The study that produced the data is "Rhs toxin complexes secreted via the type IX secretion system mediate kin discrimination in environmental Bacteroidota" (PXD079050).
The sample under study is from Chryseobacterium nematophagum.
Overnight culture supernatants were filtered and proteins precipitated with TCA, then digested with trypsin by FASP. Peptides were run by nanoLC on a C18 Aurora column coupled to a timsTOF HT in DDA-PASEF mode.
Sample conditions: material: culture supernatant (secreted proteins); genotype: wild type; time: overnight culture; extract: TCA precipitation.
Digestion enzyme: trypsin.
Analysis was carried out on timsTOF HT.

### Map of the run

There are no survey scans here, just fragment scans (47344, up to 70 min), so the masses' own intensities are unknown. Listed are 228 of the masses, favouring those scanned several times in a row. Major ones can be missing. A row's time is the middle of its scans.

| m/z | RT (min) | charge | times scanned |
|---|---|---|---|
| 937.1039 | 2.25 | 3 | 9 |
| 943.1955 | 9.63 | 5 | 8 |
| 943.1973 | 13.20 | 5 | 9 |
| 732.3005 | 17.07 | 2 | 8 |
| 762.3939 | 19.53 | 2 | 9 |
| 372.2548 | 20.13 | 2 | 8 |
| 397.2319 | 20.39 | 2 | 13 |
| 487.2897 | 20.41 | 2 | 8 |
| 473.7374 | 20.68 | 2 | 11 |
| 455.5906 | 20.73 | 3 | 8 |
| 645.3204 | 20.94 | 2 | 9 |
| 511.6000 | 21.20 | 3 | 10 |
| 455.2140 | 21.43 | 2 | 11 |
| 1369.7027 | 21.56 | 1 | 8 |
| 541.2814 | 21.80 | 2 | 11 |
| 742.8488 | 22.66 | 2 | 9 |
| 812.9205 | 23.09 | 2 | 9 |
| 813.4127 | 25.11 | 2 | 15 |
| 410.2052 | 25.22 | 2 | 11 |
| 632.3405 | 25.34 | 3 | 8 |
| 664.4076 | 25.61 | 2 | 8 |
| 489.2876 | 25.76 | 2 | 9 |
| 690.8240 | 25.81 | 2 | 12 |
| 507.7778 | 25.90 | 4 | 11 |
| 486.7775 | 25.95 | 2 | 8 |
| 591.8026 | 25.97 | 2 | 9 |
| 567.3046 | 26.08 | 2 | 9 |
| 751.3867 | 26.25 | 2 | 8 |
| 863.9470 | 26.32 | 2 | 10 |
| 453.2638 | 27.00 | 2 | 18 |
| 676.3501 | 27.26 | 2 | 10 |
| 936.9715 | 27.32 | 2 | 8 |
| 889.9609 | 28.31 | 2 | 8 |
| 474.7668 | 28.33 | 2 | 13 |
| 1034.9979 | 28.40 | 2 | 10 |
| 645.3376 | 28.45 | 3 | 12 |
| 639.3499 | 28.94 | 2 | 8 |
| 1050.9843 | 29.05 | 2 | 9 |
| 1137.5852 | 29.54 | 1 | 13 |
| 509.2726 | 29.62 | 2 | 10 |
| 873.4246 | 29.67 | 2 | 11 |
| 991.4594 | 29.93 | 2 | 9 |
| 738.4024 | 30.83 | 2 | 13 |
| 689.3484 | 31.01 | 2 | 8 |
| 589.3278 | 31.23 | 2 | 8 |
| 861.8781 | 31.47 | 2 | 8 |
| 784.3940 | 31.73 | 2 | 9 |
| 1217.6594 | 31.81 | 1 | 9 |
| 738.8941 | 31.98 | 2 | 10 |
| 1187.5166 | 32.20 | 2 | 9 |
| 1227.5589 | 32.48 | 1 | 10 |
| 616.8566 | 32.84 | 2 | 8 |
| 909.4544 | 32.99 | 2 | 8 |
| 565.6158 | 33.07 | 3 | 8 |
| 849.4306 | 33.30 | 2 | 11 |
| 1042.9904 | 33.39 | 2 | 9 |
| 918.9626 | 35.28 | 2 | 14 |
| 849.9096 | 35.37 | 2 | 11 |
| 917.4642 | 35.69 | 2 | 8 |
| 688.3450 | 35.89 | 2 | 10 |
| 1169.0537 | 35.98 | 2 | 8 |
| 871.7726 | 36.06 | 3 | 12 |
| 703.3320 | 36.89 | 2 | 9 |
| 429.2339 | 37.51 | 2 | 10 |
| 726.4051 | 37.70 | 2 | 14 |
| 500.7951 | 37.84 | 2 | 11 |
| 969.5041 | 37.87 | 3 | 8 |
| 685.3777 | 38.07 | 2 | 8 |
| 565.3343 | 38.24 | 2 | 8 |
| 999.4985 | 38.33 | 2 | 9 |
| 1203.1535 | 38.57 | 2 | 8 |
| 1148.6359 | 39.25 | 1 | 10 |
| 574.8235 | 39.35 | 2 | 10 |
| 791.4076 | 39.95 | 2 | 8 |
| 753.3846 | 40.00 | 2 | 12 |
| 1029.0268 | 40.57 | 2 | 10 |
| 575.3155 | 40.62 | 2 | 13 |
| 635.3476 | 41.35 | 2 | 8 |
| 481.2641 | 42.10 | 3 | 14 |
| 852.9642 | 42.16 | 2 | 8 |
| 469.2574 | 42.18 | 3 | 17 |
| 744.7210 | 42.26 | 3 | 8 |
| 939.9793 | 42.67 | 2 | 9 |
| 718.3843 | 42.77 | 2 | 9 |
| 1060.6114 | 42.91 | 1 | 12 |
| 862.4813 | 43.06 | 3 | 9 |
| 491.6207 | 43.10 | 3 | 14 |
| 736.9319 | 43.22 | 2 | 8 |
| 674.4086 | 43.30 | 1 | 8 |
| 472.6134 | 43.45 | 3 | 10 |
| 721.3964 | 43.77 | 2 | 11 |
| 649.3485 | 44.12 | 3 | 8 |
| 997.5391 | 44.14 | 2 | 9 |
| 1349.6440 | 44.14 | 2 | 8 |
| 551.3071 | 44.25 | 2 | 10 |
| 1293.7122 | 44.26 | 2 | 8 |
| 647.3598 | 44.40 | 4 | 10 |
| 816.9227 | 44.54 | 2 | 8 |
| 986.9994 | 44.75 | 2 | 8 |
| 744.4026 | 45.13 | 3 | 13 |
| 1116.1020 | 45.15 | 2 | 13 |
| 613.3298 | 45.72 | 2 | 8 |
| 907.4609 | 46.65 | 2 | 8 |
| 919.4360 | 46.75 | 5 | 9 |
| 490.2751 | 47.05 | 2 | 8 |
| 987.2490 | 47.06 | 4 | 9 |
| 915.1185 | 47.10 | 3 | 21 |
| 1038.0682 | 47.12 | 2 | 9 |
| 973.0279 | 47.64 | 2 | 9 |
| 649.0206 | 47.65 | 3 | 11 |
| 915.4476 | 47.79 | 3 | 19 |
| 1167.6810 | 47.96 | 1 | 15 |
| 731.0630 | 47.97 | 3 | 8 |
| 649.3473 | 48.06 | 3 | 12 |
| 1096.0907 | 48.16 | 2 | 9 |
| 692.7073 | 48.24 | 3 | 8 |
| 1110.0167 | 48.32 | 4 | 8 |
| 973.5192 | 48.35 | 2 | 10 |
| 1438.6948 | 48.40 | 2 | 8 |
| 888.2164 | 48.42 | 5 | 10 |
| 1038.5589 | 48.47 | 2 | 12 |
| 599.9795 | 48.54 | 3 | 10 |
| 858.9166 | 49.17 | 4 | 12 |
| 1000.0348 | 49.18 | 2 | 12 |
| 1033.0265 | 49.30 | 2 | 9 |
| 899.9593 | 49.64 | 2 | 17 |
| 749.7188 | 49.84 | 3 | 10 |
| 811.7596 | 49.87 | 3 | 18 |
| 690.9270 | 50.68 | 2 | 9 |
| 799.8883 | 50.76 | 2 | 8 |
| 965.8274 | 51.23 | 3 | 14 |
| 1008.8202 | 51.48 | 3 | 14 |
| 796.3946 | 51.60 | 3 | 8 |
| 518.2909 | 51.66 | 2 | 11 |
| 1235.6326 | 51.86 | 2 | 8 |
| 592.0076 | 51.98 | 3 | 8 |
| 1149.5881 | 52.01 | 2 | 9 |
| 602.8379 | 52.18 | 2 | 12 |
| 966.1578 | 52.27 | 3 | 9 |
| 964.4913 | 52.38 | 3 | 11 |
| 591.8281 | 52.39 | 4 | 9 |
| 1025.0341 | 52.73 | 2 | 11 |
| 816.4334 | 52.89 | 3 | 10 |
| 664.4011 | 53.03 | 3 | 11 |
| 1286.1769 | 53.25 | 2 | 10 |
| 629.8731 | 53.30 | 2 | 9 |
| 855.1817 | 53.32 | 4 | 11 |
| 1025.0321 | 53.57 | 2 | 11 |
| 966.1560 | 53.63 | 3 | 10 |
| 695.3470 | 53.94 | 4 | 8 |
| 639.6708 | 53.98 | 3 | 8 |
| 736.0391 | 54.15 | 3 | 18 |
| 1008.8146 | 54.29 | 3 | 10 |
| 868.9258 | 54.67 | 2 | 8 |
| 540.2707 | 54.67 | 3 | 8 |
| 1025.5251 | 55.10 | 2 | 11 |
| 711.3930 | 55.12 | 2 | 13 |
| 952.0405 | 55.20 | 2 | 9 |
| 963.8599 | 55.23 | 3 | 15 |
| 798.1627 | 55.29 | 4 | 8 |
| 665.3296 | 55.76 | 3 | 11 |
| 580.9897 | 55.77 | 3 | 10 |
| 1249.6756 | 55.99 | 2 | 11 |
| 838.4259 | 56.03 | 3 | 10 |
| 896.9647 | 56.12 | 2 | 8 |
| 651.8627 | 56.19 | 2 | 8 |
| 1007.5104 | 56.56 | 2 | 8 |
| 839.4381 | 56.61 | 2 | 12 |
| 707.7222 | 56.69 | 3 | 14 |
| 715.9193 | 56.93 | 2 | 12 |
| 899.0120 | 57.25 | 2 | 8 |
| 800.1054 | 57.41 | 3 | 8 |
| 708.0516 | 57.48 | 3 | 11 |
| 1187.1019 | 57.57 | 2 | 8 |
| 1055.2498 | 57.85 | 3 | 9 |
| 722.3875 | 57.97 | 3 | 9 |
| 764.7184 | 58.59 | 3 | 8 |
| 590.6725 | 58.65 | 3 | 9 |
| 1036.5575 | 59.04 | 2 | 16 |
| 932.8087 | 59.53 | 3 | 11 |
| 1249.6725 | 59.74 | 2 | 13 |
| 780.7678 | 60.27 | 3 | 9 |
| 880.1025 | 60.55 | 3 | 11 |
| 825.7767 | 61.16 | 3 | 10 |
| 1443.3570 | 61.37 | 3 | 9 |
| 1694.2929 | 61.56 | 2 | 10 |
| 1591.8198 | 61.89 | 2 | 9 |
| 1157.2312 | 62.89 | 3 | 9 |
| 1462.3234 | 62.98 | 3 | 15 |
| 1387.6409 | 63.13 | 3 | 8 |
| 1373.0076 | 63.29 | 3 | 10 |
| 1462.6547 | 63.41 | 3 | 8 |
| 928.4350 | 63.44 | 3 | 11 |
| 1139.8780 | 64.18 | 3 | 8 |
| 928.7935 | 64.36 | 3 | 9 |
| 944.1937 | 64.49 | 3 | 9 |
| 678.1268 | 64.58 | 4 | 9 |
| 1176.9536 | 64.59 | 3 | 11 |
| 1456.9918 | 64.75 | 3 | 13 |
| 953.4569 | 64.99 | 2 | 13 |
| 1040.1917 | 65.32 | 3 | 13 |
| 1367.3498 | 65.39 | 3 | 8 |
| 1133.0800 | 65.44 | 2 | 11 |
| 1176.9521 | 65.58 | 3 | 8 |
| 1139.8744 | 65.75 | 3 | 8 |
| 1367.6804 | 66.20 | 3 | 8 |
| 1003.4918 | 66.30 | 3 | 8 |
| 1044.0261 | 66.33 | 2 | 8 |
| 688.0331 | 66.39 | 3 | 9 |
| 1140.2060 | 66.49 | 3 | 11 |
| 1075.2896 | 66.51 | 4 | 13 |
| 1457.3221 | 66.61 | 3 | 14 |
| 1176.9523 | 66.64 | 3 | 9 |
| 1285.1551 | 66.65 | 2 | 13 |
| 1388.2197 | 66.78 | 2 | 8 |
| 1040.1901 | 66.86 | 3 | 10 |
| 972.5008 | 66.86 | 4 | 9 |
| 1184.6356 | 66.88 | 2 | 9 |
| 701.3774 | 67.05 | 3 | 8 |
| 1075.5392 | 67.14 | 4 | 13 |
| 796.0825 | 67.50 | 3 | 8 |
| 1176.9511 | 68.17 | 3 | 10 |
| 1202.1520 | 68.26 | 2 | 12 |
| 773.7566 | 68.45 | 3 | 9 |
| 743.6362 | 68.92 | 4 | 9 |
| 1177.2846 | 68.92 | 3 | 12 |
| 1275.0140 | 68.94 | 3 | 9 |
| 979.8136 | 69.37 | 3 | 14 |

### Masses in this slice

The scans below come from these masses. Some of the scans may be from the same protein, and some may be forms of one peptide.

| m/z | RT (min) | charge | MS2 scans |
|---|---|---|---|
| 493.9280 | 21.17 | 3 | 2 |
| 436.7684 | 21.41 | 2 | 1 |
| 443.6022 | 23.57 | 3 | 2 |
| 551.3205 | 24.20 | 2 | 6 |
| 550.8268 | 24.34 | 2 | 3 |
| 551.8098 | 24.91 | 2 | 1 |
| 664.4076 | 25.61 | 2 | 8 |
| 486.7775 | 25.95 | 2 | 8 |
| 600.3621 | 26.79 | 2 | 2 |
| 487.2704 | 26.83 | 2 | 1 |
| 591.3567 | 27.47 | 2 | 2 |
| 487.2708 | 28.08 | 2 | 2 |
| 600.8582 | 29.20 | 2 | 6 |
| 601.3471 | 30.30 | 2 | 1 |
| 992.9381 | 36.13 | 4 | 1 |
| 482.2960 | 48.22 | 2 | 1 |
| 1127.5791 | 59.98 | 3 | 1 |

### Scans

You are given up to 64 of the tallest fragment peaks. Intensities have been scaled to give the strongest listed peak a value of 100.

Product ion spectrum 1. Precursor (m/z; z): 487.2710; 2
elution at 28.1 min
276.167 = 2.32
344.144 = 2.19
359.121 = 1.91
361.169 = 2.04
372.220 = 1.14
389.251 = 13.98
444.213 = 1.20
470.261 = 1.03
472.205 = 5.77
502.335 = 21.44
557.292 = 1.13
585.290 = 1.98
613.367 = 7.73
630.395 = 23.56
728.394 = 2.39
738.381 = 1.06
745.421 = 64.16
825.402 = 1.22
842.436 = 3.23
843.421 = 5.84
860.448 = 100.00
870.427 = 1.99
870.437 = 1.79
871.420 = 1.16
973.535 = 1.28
Candidate: IDN[Deamidated]QIITR, probability 99%
Protein: T9SS C-terminal target domain-containing protein (D1632_04965, A0A3M7LFJ5)
Annotated peaks:
  276.167 y2
  344.144 b3
  359.121 internal DN[Deamidated]Q
  389.251 y3
  444.213 a4
  470.261 internal N[Deamidated]QII
  472.205 b4
  502.335 y4
  557.292 a5
  585.290 b5
  613.367 y5-NH3
  630.395 y5
  728.394 y6-NH3
  745.421 y6
  842.436 y7-H2O
  843.421 y7-NH3
  860.448 y7
  973.535 parent

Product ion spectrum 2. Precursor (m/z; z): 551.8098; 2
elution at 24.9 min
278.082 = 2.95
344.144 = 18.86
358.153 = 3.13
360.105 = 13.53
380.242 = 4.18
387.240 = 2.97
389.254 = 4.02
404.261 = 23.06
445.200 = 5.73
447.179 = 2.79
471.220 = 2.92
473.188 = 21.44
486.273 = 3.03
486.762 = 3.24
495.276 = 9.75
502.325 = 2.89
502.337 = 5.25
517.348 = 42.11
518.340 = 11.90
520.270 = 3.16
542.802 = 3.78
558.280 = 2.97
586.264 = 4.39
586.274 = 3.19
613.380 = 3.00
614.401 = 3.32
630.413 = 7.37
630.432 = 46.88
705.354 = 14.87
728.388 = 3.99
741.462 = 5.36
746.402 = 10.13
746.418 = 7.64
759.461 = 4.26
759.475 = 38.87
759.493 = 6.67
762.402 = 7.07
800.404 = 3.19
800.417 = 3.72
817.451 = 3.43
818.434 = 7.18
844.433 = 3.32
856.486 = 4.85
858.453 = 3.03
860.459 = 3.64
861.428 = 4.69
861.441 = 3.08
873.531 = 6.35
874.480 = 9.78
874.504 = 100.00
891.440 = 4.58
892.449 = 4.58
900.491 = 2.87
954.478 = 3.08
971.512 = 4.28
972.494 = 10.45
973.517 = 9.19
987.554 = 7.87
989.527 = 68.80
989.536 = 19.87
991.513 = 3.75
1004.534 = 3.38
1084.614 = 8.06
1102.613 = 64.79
Against scan 1, the neutral mass is about 129.08 Da heavier. Shared peaks include scan 1's b3. Shifted by that mass: that scan's y5 to 759.475 (y6 here), y6 to 874.504 (y7 here), y7 to 989.527 (y8 here).
Candidate: IDN[Deamidated]Q[Deamidated]IITRK, probability 99%
Protein: T9SS C-terminal target domain-containing protein (D1632_04965, A0A3M7LFJ5)
Annotated peaks:
  344.144 b3
  360.105 internal DN[Deamidated]Q[Deamidated]
  380.242 y6(2+)
  387.240 y3-NH3
  404.261 y3
  473.188 b4
  486.762 y8-NH3(2+)
  517.348 y4
  542.802 parent-H2O(2+)
  558.280 a5
  586.274 b5
  630.432 y5
  741.462 y6-H2O
  759.475 y6
  800.404 b7
  856.486 y7-H2O
  874.504 y7
  971.512 y8-H2O
  972.494 y8-NH3
  989.527 y8
  1102.613 parent

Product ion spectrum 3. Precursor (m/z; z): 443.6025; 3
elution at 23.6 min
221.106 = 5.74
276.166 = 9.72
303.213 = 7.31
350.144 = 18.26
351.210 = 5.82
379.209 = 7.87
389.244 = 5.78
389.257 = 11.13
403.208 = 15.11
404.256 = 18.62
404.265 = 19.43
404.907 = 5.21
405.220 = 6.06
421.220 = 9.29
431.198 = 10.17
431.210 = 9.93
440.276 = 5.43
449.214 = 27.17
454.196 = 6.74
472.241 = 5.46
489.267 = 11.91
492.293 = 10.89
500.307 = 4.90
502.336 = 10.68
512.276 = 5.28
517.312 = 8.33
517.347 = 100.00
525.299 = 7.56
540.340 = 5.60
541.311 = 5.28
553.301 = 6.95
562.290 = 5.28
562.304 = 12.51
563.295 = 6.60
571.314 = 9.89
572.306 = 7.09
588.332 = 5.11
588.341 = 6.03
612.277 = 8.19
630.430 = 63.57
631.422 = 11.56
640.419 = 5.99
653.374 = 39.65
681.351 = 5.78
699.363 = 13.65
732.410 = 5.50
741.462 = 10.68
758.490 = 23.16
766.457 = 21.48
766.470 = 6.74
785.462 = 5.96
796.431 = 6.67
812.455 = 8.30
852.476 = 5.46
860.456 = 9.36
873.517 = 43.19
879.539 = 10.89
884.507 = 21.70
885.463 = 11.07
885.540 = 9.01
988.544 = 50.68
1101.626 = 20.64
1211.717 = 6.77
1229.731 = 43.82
Relative to scan 2, the neutral mass is about 226.18 Da heavier. Shared peaks include that scan's y3, y4 and y5. Moved by the same mass: scan 2's b4 to 699.363 (b6 here), b5 to 812.455 (b7 here).
Candidate: VKIDN[Deamidated]QIITRK, probability 98%
Protein: T9SS C-terminal target domain-containing protein (D1632_04965, A0A3M7LFJ5)
Annotated peaks:
  303.213 y2
  404.265 y3
  472.241 internal KIDN[Deamidated]
  517.347 y4
  553.301 b5-H2O
  571.314 b5
  630.430 y5
  681.351 b6-H2O
  699.363 b6
  741.462 y6-NH3
  758.490 y6
  812.455 b7
  873.517 y7
  988.544 y8
  1101.626 y9
  1211.717 y10-H2O
  1229.731 y10

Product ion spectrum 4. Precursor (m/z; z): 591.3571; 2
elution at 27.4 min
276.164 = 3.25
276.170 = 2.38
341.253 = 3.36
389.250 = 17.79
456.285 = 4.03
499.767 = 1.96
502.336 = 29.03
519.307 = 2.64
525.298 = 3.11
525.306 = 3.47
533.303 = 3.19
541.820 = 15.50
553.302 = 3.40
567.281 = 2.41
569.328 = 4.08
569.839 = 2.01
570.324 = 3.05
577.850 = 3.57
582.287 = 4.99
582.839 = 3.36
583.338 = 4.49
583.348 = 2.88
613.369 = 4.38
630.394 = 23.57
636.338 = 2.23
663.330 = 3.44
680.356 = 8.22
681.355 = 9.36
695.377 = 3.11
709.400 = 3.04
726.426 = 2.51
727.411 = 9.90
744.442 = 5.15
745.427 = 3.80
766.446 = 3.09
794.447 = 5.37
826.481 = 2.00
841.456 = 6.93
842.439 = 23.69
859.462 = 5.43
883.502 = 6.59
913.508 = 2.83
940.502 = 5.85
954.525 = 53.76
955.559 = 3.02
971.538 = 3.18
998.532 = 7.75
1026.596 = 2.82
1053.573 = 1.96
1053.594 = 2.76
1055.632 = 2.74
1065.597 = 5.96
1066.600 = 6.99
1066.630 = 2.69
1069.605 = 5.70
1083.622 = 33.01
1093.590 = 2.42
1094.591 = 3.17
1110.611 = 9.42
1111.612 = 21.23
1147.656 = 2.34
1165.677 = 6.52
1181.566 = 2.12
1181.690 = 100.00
Candidate: not identified

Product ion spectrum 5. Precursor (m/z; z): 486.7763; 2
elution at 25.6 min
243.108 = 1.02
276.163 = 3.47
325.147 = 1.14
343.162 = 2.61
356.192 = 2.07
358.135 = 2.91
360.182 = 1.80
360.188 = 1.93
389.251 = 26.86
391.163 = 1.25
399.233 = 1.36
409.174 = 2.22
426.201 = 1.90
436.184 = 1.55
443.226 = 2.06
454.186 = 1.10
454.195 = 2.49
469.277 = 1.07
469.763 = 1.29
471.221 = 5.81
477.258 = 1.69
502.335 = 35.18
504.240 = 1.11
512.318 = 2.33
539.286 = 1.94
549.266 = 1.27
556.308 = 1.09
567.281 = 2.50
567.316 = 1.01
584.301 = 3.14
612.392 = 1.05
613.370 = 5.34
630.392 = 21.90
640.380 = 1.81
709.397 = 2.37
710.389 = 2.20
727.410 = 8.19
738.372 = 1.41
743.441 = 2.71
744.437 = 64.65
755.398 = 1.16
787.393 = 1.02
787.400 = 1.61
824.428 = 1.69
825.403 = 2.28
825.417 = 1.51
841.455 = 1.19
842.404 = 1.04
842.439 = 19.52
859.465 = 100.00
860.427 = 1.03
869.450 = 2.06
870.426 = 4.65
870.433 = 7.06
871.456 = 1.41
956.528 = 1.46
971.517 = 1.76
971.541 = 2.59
Relative to scan 1, the neutral mass is about 0.99 Da lighter. The peaks in common include that scan's y2, y3, y4 and y5. Moved by the same mass: that scan's b3 to 343.162, b4 to 471.221, b5 to 584.301, y6 to 744.437, y7 to 859.465.
Candidate: IDNQIITR, probability 99%
Protein: T9SS C-terminal target domain-containing protein (D1632_04965, A0A3M7LFJ5)
Annotated peaks:
  243.108 internal NQ
  276.163 y2
  325.147 b3-H2O
  343.162 b3
  356.192 internal NQI
  358.135 internal DNQ
  389.251 y3
  443.226 a4
  454.195 b4-NH3
  469.277 internal NQII
  471.221 b4
  502.335 y4
  556.308 a5
  567.281 b5-NH3
  584.301 b5
  613.370 y5-NH3
  630.392 y5
  727.410 y6-NH3
  744.437 y6
  841.455 y7-H2O
  842.439 y7-NH3
  859.465 y7

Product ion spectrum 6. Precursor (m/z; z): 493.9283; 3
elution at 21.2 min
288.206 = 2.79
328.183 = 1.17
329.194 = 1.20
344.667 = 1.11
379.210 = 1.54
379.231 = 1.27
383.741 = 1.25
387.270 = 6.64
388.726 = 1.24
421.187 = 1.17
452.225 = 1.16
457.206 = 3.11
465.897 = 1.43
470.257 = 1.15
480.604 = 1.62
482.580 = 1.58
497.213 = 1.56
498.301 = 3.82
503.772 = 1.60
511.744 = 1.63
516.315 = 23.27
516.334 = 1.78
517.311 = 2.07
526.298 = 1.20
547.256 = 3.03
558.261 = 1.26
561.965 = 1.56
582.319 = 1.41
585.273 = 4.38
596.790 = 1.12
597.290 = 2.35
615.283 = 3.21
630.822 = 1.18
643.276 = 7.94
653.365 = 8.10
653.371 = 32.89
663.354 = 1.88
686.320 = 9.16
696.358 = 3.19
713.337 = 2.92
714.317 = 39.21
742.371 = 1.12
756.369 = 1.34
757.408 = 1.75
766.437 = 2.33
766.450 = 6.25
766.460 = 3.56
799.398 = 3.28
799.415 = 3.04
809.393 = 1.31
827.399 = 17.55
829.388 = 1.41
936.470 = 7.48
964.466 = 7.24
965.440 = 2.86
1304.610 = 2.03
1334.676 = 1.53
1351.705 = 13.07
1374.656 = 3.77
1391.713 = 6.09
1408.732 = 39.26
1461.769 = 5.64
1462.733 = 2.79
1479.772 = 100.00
Candidate: AGGDRQEIHEVIR, probability 99%
Protein: Adenylosuccinate lyase (D1632_12985, A0A3M7L8H7)
Annotated peaks:
  288.206 y2
  387.270 y3
  498.301 y4-H2O
  503.772 y8-NH3(2+)
  516.315 y4
  547.256 b10(2+)
  585.273 b6
  596.790 b11(2+)
  653.371 y5
  686.320 a7
  696.358 y12-NH3(2+)
  714.317 b7
  766.460 y6
  809.393 b8-H2O
  827.399 b8
  936.470 a9
  964.466 b9
  1334.676 y11-NH3
  1351.705 y11
  1391.713 y12-NH3
  1408.732 y12
  1479.772 parent

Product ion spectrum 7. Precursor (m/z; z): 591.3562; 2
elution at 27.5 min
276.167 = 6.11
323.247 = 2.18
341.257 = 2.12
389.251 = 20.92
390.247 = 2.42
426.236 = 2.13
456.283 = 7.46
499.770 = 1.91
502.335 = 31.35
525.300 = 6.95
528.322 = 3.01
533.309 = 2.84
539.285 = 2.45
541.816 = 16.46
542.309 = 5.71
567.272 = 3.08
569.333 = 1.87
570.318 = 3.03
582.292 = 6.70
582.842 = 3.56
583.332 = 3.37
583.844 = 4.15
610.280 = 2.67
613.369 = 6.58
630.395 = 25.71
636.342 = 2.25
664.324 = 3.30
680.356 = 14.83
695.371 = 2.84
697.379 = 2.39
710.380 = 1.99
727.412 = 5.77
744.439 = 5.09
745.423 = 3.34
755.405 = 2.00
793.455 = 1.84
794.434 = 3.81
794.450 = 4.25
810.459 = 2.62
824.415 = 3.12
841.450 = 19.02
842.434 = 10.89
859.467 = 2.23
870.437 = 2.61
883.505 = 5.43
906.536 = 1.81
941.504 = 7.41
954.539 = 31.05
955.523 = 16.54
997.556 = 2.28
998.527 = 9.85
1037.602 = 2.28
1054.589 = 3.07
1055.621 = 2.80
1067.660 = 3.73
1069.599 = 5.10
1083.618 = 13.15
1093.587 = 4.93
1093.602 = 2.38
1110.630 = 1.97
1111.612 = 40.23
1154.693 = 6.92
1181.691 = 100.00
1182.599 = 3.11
Relative to scan 5, this peptide measures about 209.16 Da heavier. Recurring here: that scan's y2, y3, y4, y5 and y6. Moved by the same mass: that scan's b5 to 793.455 (b7 here).
Candidate: VKID[Dehydrated]NQIITR, probability 90%
Protein: T9SS C-terminal target domain-containing protein (D1632_04965, A0A3M7LFJ5)
Annotated peaks:
  276.167 y2
  323.247 b3-H2O
  341.257 b3
  389.251 y3
  456.283 internal QIIT
  502.335 y4
  533.309 y9-NH3(2+)
  541.816 y9(2+)
  582.842 parent-NH3(2+)
  613.369 y5-NH3
  630.395 y5
  727.412 y6-NH3
  744.439 y6
  793.455 b7
  824.415 y7-NH3
  841.450 y7
  906.536 b8
  954.539 y8

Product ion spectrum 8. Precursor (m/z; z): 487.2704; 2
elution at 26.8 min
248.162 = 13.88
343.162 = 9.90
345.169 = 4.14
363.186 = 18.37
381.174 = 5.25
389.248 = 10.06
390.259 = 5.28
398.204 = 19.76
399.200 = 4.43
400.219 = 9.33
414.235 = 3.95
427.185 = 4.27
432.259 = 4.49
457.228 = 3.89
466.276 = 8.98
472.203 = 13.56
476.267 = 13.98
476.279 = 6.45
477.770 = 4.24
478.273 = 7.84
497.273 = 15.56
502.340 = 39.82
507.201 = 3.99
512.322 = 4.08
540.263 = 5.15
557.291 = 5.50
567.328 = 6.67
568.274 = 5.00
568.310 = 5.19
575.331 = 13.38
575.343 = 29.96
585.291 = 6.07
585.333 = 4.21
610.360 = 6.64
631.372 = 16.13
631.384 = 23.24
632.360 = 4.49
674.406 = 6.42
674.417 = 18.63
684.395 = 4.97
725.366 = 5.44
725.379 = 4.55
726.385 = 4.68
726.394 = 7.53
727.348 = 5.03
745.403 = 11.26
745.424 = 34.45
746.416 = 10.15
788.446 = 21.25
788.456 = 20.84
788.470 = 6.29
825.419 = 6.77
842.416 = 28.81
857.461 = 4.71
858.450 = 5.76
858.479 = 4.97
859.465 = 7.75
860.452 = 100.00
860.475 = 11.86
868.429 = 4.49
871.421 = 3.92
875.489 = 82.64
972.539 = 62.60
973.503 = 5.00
The same precursor as scan 1. A modification may sit on another residue here, which would move the fragments between the two sites. Shared peaks include scan 1's b4, b5, y3, y4, y6 and y7.
Candidate: IDNQ[Deamidated]IITR, probability 98%
Protein: T9SS C-terminal target domain-containing protein (D1632_04965, A0A3M7LFJ5)
Annotated peaks:
  343.162 b3
  389.248 y3
  472.203 b4
  478.273 parent-H2O(2+)
  502.340 y4
  557.291 a5
  585.291 b5
  631.372 y5
  745.424 y6
  860.452 y7

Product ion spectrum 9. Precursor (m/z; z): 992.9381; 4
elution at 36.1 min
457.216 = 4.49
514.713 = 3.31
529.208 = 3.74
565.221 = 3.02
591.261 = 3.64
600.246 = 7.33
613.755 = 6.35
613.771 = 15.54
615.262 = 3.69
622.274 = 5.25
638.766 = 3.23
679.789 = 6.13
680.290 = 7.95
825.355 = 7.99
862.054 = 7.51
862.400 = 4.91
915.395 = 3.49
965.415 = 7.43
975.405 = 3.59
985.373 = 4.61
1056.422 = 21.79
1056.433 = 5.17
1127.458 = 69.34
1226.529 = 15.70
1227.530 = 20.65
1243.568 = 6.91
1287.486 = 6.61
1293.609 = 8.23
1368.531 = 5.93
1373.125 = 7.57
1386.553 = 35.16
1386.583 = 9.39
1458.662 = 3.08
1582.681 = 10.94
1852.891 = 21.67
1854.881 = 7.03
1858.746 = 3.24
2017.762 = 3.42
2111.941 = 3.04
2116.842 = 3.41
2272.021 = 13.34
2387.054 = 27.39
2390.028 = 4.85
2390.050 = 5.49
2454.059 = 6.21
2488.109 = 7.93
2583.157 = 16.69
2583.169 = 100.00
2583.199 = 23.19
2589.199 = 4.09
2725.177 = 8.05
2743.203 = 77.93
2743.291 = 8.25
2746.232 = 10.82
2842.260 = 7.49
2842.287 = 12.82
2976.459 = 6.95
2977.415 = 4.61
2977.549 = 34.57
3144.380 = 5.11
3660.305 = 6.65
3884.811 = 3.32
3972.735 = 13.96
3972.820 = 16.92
Candidate: GFHEEPQC[Carbamidomethyl]AAVC[Carbamidomethyl]PVDC[Carbamidomethyl]C[Carbamidomethyl]VPDEDHVESEEALLNKK, probability 90%
Protein: 4Fe-4S dicluster domain-containing protein (D1631_10120, A0A3M7LEG3)
Annotated peaks:
  600.246 b5
  613.771 b11(2+)
  825.355 b7
  985.373 b8
  1056.422 b9
  1127.458 b10
  1226.529 b11
  1227.530 b11 isotope
  1243.568 y21(2+)
  1368.531 b12-H2O
  1386.553 b12
  1582.681 b14
  1852.891 y16
  2017.762 b17
  2116.842 b18
  2272.021 y19
  2387.054 y20
  2583.169 y22
  2725.177 y23-H2O
  2743.203 y23
  2842.260 y24
  3144.380 y27

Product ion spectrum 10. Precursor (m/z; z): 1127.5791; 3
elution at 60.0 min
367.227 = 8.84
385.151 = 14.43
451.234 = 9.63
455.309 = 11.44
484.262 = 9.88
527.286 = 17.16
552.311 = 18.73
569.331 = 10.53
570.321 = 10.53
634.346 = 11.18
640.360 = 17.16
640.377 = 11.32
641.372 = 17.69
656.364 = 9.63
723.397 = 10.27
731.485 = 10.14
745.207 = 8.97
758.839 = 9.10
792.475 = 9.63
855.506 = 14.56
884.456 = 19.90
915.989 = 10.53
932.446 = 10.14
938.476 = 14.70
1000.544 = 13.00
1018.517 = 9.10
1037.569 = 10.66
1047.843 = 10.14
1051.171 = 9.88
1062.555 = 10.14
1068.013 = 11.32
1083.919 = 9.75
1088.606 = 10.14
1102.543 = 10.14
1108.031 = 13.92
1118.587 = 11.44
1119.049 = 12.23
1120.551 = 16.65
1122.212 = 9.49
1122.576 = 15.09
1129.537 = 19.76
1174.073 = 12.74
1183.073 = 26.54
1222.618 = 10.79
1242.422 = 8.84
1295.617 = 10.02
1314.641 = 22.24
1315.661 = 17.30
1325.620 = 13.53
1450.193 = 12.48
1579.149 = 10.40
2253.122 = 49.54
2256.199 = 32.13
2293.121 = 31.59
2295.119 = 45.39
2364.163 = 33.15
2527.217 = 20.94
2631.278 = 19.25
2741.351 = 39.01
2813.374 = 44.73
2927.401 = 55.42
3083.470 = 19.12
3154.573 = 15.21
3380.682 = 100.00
Candidate: IINLDALTYAGNLENLKDVENEPNYIFER, probability 90%
Protein: dTDP-glucose 4,6-dehydratase (rfbB, A0A3M7LFV1)
Annotated peaks:
  451.234 y3
  552.311 b5-NH3
  569.331 b5
  640.360 b6
  938.476 y7
  1000.544 b9-NH3
  1088.606 b10
  1174.073 y20-NH3(2+)
  1314.641 y22(2+)
  2293.121 y19
  2364.163 y20
  2527.217 y21
  2741.351 y23
  2927.401 y25
  3154.573 y27

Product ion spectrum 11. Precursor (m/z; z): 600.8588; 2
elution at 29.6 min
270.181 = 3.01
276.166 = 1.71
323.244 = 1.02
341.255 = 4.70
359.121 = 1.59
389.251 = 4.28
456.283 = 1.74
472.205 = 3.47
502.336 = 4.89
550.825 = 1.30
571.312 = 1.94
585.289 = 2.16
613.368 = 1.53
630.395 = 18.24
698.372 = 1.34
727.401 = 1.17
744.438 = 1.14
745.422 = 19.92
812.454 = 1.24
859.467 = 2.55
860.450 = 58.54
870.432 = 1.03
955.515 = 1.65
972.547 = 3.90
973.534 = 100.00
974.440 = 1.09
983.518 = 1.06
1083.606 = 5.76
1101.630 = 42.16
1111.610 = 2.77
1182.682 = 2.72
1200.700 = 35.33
Compared with scan 3, this peptide measures about 128.08 Da lighter. The peaks in common include scan 3's b5 and b7. Moved by the same mass: scan 3's y5 to 502.336 (y4 here), y6 to 630.395 (y5 here), y7 to 745.422 (y6 here), y8 to 860.450 (y7 here), y9 to 973.534 (y8 here).
Candidate: VKIDN[Deamidated]QIITR, probability 99%
Protein: T9SS C-terminal target domain-containing protein (D1632_04965, A0A3M7LFJ5)
Annotated peaks:
  276.166 y2
  323.244 b3-H2O
  341.255 b3
  359.121 internal DN[Deamidated]Q
  389.251 y3
  456.283 b4
  472.205 internal IDN[Deamidated]Q
  502.336 y4
  571.312 b5
  613.368 y5-NH3
  630.395 y5
  745.422 y6
  812.454 b7
  860.450 y7
  955.515 y8-H2O
  973.534 y8
  1101.630 y9
  1200.700 parent

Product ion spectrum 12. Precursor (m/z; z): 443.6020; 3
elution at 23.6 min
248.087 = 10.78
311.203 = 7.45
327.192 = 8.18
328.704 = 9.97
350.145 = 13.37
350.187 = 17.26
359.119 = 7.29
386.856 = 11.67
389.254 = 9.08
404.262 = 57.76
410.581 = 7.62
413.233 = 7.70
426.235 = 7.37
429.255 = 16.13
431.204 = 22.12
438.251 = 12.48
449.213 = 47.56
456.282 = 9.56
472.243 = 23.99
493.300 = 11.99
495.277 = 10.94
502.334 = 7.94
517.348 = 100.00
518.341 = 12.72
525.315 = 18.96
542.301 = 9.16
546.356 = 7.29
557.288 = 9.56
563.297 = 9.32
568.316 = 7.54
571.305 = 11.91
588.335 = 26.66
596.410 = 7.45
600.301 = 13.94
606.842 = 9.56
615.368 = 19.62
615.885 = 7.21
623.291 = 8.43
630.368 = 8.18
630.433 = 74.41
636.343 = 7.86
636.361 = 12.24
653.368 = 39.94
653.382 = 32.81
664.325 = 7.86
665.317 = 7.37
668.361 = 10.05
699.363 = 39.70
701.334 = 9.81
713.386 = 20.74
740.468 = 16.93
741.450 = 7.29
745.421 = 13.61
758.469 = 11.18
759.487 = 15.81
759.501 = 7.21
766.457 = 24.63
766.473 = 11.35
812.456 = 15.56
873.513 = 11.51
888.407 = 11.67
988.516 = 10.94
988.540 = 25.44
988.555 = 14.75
Same precursor as scan 3 and at about the same time. A modification may sit on another residue here, which would move the fragments between the two sites. The peaks in common include scan 3's b6, b7, y3, y4, y5, y7 and y8.
Candidate: VKIDNQ[Deamidated]IITRK, probability 55% or VKIDN[Deamidated]QIITRK, probability 45%
These differ only in where the modification sits.
Protein: T9SS C-terminal target domain-containing protein (D1632_04965, A0A3M7LFJ5)
Annotated peaks, assuming the first:
  350.187 b6(2+)
  359.119 internal DNQ[Deamidated]
  404.262 y3
  410.581 y10(3+)
  456.282 b4
  517.348 y4
  542.301 y9-H2O(2+)
  606.842 y10-NH3(2+)
  615.368 y10(2+)
  630.433 y5
  699.363 b6
  741.450 y6-H2O
  759.487 y6
  812.456 b7
  873.513 y7
  988.540 y8

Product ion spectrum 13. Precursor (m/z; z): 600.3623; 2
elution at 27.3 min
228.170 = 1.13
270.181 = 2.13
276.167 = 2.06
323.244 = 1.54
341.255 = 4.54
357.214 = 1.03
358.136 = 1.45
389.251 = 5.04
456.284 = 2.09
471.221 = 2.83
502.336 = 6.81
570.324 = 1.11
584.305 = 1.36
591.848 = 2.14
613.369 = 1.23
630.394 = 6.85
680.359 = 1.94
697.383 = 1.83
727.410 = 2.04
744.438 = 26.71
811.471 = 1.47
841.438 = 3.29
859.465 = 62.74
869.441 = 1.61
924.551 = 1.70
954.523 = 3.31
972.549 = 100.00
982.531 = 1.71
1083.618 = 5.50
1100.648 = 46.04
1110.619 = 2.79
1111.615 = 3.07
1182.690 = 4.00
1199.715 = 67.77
Against scan 11, the neutral mass is about 0.99 Da lighter. Shared peaks include that scan's b3, b4, y2, y3, y4 and y5. Moved by the same mass: that scan's b5 to 570.324, b7 to 811.471, y6 to 744.438, y7 to 859.465, y8 to 972.549.
Candidate: VKIDNQIITR, probability 99%
Protein: T9SS C-terminal target domain-containing protein (D1632_04965, A0A3M7LFJ5)
Annotated peaks:
  228.170 b2
  276.167 y2
  323.244 b3-H2O
  341.255 b3
  357.214 internal KID
  358.136 internal DNQ
  389.251 y3
  456.284 b4
  471.221 internal IDNQ
  502.336 y4
  570.324 b5
  591.848 parent-NH3(2+)
  613.369 y5-NH3
  630.394 y5
  727.410 y6-NH3
  744.438 y6
  811.471 b7
  859.465 y7
  924.551 b8
  972.549 y8
  1083.618 y9-NH3
  1100.648 y9
  1199.715 parent

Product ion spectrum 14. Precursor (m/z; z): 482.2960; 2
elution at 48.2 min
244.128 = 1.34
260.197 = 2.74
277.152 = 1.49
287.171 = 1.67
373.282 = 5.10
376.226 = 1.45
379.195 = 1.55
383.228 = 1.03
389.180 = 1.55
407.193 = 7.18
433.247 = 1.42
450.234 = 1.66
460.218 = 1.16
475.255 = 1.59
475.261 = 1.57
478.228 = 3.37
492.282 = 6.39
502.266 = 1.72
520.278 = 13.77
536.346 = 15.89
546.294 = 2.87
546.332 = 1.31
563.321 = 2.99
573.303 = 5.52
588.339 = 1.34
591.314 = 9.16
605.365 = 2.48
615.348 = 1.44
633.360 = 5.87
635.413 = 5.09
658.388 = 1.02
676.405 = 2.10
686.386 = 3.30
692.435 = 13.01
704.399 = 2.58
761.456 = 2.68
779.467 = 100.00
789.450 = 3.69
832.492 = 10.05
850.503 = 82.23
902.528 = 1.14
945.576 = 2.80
Candidate: IASGVYLLK, probability 99%
Protein: T9SS C-terminal target domain-containing protein (D1632_04965, A0A3M7LFJ5)
Annotated peaks:
  244.128 internal SGV
  260.197 y2
  373.282 y3
  376.226 internal VYL
  407.193 internal SGVY
  433.247 internal GVYL
  536.346 y4
  563.321 a6
  573.303 b6-H2O
  591.314 b6
  635.413 y5
  676.405 a7
  686.386 b7-H2O
  692.435 y6
  704.399 b7
  761.456 y7-H2O
  779.467 y7
  832.492 y8-H2O
  850.503 y8

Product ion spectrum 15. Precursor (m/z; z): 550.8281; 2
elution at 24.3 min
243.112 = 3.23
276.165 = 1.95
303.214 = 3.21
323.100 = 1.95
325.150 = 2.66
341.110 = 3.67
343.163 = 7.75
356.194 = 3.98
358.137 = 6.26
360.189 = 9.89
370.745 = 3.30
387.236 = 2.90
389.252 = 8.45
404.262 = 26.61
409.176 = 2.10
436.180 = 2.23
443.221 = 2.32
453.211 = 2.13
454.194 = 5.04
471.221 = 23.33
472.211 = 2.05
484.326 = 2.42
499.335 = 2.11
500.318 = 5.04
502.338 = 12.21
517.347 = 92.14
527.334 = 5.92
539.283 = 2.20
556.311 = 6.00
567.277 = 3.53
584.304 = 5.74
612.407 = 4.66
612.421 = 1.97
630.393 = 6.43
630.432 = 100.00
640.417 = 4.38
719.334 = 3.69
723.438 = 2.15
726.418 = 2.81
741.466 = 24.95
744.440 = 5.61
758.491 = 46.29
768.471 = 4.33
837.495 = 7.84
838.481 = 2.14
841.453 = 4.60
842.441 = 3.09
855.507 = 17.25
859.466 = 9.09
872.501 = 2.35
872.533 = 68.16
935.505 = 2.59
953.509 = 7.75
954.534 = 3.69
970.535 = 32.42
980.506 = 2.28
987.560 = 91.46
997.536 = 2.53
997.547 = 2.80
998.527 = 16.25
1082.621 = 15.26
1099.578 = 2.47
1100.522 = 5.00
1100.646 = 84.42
Relative to scan 2, the neutral mass is about 1.96 Da lighter. Shared peaks include that scan's y3, y4 and y5. Moved by the same mass: that scan's b4 to 471.221, b5 to 584.304, y7 to 872.533, y8 to 987.560.
Candidate: IDNQIITRK, probability 99%
Protein: T9SS C-terminal target domain-containing protein (D1632_04965, A0A3M7LFJ5)
Annotated peaks:
  243.112 internal NQ
  303.214 y2
  325.150 b3-H2O
  343.163 b3
  356.194 internal NQI
  358.137 internal DNQ
  370.745 y6-H2O(2+)
  387.236 y3-NH3
  404.262 y3
  453.211 b4-H2O
  454.194 b4-NH3
  471.221 b4
  484.326 internal IITR
  499.335 y4-H2O
  500.318 y4-NH3
  517.347 y4
  556.311 a5
  567.277 b5-NH3
  584.304 b5
  612.421 y5-H2O
  630.432 y5
  741.466 y6-NH3
  758.491 y6
  855.507 y7-NH3
  872.533 y7
  954.534 b8
  970.535 y8-NH3
  987.560 y8
  1100.646 parent

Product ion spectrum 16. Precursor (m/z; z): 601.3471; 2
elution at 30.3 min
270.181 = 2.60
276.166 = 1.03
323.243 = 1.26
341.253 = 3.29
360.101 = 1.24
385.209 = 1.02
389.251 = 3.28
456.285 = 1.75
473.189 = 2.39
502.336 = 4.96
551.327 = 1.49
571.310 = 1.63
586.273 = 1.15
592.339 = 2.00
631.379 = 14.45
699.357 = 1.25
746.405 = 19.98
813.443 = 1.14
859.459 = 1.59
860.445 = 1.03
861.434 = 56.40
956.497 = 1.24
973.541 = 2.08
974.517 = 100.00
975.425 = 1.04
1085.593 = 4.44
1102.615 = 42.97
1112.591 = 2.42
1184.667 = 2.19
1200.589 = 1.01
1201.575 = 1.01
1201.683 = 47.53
Compared with scan 11, this peptide measures about 0.98 Da heavier. Recurring here: scan 11's b3, b4, b5, y2, y3 and y4. Shifted by that mass: scan 11's b7 to 813.443, y5 to 631.379, y6 to 746.405, y7 to 861.434, y8 to 974.517.
Candidate: VKIDN[Deamidated]Q[Deamidated]IITR, probability 99%
Protein: T9SS C-terminal target domain-containing protein (D1632_04965, A0A3M7LFJ5)
Annotated peaks:
  276.166 y2
  323.243 b3-H2O
  341.253 b3
  389.251 y3
  456.285 b4
  473.189 internal IDN[Deamidated]Q[Deamidated]
  502.336 y4
  571.310 b5
  592.339 parent-H2O(2+)
  631.379 y5
  746.405 y6
  813.443 b7
  861.434 y7
  974.517 y8
  1085.593 y9-NH3
  1102.615 y9
  1201.683 parent

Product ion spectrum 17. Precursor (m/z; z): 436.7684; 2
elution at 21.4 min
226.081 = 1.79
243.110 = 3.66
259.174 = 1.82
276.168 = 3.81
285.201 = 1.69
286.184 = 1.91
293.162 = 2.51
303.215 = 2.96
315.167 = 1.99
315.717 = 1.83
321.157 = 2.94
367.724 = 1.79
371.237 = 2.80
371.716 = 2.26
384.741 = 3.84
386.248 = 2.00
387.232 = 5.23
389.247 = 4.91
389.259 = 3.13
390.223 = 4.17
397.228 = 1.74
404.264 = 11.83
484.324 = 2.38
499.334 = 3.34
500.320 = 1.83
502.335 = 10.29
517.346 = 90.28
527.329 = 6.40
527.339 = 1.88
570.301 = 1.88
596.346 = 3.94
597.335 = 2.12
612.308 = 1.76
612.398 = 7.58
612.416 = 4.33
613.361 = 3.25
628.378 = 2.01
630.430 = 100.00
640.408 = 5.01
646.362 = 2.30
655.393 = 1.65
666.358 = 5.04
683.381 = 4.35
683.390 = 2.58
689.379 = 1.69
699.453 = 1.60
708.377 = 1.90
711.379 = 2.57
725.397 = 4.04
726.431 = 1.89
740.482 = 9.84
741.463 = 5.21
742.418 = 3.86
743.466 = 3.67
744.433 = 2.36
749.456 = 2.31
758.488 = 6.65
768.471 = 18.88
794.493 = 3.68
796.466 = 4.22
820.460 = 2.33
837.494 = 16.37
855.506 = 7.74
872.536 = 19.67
Relative to scan 15, the neutral mass is about 228.12 Da lighter. Shared peaks include that scan's y2, y3, y4, y5 and y6. Moved by the same mass: that scan's b8 to 726.431 (b6 here).
Candidate: NQIITRK, probability 85% or NQLITRK, probability 10%
I/L variants: identical fragment masses.
Protein: T9SS C-terminal target domain-containing protein (D1632_04965, A0A3M7LFJ5)
Annotated peaks, assuming the first:
  226.081 b2-NH3
  243.110 b2
  259.174 y4(2+)
  285.201 y2-H2O
  286.184 y2-NH3
  303.215 y2
  315.717 y5(2+)
  371.237 y6-NH3(2+)
  386.248 y3-H2O
  387.232 y3-NH3
  404.264 y3
  484.324 internal IITR
  499.334 y4-H2O
  500.320 y4-NH3
  517.346 y4
  612.416 y5-H2O
  630.430 y5
  726.431 b6
  740.482 y6-H2O
  741.463 y6-NH3
  758.488 y6
  872.536 parent

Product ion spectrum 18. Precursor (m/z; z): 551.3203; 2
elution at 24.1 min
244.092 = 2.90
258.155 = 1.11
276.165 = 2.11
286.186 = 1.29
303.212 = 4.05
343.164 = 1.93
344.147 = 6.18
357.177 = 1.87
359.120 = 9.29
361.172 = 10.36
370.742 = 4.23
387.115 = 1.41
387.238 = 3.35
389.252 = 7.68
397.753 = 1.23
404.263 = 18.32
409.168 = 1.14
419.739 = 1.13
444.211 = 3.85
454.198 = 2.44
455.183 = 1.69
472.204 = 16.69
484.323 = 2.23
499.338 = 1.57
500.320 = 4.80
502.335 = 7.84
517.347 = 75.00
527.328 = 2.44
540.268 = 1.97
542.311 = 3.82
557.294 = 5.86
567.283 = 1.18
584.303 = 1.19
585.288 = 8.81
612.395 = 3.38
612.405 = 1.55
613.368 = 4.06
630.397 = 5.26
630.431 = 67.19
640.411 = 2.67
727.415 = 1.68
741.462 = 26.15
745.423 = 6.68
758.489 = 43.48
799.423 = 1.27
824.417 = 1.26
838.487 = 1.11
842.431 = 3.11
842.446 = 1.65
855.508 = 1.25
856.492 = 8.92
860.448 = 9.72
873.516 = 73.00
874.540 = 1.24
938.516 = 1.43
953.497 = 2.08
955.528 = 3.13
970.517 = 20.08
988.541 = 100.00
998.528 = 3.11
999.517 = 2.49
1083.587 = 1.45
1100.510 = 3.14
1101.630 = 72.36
Compared with scan 2, this peptide measures about 0.98 Da lighter. The peaks in common include scan 2's b3, y3, y4 and y5. Moved by the same mass: that scan's b4 to 472.204, b5 to 585.288, b7 to 799.423, y6 to 758.489, y7 to 873.516.
Candidate: IDN[Deamidated]QIITRK, probability 99%
Protein: T9SS C-terminal target domain-containing protein (D1632_04965, A0A3M7LFJ5)
Annotated peaks:
  244.092 internal N[Deamidated]Q
  258.155 internal TR
  286.186 y2-NH3
  303.212 y2
  344.147 b3
  357.177 internal N[Deamidated]QI
  359.120 internal DN[Deamidated]Q
  370.742 y6-H2O(2+)
  387.238 y3-NH3
  404.263 y3
  444.211 a4
  454.198 b4-H2O
  455.183 b4-NH3
  472.204 b4
  484.323 internal IITR
  499.338 y4-H2O
  500.320 y4-NH3
  517.347 y4
  542.311 parent-H2O(2+)
  557.294 a5
  567.283 b5-H2O
  585.288 b5
  630.431 y5
  741.462 y6-NH3
  758.489 y6
  799.423 b7
  855.508 y7-H2O
  856.492 y7-NH3
  873.516 y7
  955.528 b8
  988.541 y8
  1101.630 parent

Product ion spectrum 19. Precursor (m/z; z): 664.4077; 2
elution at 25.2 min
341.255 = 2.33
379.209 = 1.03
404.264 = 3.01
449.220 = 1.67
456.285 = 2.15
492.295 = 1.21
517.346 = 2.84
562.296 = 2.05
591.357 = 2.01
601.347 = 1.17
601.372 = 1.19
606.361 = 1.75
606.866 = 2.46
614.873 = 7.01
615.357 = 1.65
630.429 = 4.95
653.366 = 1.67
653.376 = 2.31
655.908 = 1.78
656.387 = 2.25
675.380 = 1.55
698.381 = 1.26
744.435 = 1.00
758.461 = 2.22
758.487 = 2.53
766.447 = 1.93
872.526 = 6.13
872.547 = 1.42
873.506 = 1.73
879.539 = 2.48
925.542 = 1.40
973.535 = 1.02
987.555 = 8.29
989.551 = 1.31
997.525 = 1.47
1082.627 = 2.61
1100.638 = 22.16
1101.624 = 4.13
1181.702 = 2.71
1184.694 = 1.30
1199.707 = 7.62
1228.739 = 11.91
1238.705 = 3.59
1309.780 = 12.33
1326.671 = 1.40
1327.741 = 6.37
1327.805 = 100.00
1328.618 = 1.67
Compared with scan 3, the neutral mass is about 0.98 Da lighter. Recurring here: that scan's y3, y4, y5 and y6. Moved by the same mass: that scan's b6 to 698.381, y7 to 872.526, y8 to 987.555, y9 to 1100.638, y10 to 1228.739.
Candidate: VKIDNQIITRK, probability 99%
Protein: T9SS C-terminal target domain-containing protein (D1632_04965, A0A3M7LFJ5)
Annotated peaks:
  341.255 b3
  404.264 y3
  456.285 b4
  517.346 y4
  591.357 b10(2+)
  606.361 y10-NH3(2+)
  606.866 y10-NH3(2+) isotope
  614.873 y10(2+)
  630.429 y5
  698.381 b6
  758.487 y6
  872.526 y7
  987.555 y8
  1082.627 y9-H2O
  1100.638 y9
  1181.702 b10
  1228.739 y10
  1327.805 parent

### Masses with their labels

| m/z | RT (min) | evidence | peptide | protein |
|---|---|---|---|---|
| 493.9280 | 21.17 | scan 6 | AGGDRQEIHEVIR | Adenylosuccinate lyase (A0A3M7L8H7) |
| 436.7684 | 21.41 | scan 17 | NQIITRK | T9SS C-terminal target domain-containing protein (A0A3M7LFJ5) |
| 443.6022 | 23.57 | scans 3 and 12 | VKIDN[Deamidated]QIITRK | T9SS C-terminal target domain-containing protein (A0A3M7LFJ5) |
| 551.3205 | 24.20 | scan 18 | IDN[Deamidated]QIITRK | T9SS C-terminal target domain-containing protein (A0A3M7LFJ5) |
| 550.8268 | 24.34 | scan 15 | IDNQIITRK | T9SS C-terminal target domain-containing protein (A0A3M7LFJ5) |
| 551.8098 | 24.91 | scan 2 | IDN[Deamidated]Q[Deamidated]IITRK | T9SS C-terminal target domain-containing protein (A0A3M7LFJ5) |
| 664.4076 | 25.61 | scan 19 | VKIDNQIITRK | T9SS C-terminal target domain-containing protein (A0A3M7LFJ5) |
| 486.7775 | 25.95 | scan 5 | IDNQIITR | T9SS C-terminal target domain-containing protein (A0A3M7LFJ5) |
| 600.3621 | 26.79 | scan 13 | VKIDNQIITR | T9SS C-terminal target domain-containing protein (A0A3M7LFJ5) |
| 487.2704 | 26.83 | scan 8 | IDNQ[Deamidated]IITR | T9SS C-terminal target domain-containing protein (A0A3M7LFJ5) |
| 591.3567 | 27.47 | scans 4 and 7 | VKID[Dehydrated]NQIITR | T9SS C-terminal target domain-containing protein (A0A3M7LFJ5) |
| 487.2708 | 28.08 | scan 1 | IDN[Deamidated]QIITR | T9SS C-terminal target domain-containing protein (A0A3M7LFJ5) |
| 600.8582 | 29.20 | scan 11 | VKIDN[Deamidated]QIITR | T9SS C-terminal target domain-containing protein (A0A3M7LFJ5) |
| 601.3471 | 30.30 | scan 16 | VKIDN[Deamidated]Q[Deamidated]IITR | T9SS C-terminal target domain-containing protein (A0A3M7LFJ5) |
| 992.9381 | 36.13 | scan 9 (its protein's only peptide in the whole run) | GFHEEPQC[Carbamidomethyl]AAVC[Carbamidomethyl]PVDC[Carbamidomethyl]C[Carbamidomethyl]VPDEDHVESEEALLNKK | 4Fe-4S dicluster domain-containing protein (A0A3M7LEG3) (rests on one peptide) |
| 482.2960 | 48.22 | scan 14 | IASGVYLLK | T9SS C-terminal target domain-containing protein (A0A3M7LFJ5) |
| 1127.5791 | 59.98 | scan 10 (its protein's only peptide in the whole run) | IINLDALTYAGNLENLKDVENEPNYIFER | rfbB (rests on one peptide) |

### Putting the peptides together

- Scans 1, 2, 3, 5, 7, 8, 11, 12, 13, 14, 15, 16, 17, 18 and 19: 6 peptides of T9SS C-terminal target domain-containing protein (D1632_04965, A0A3M7LFJ5). These scans cover residues 784-803 of its 806 residues.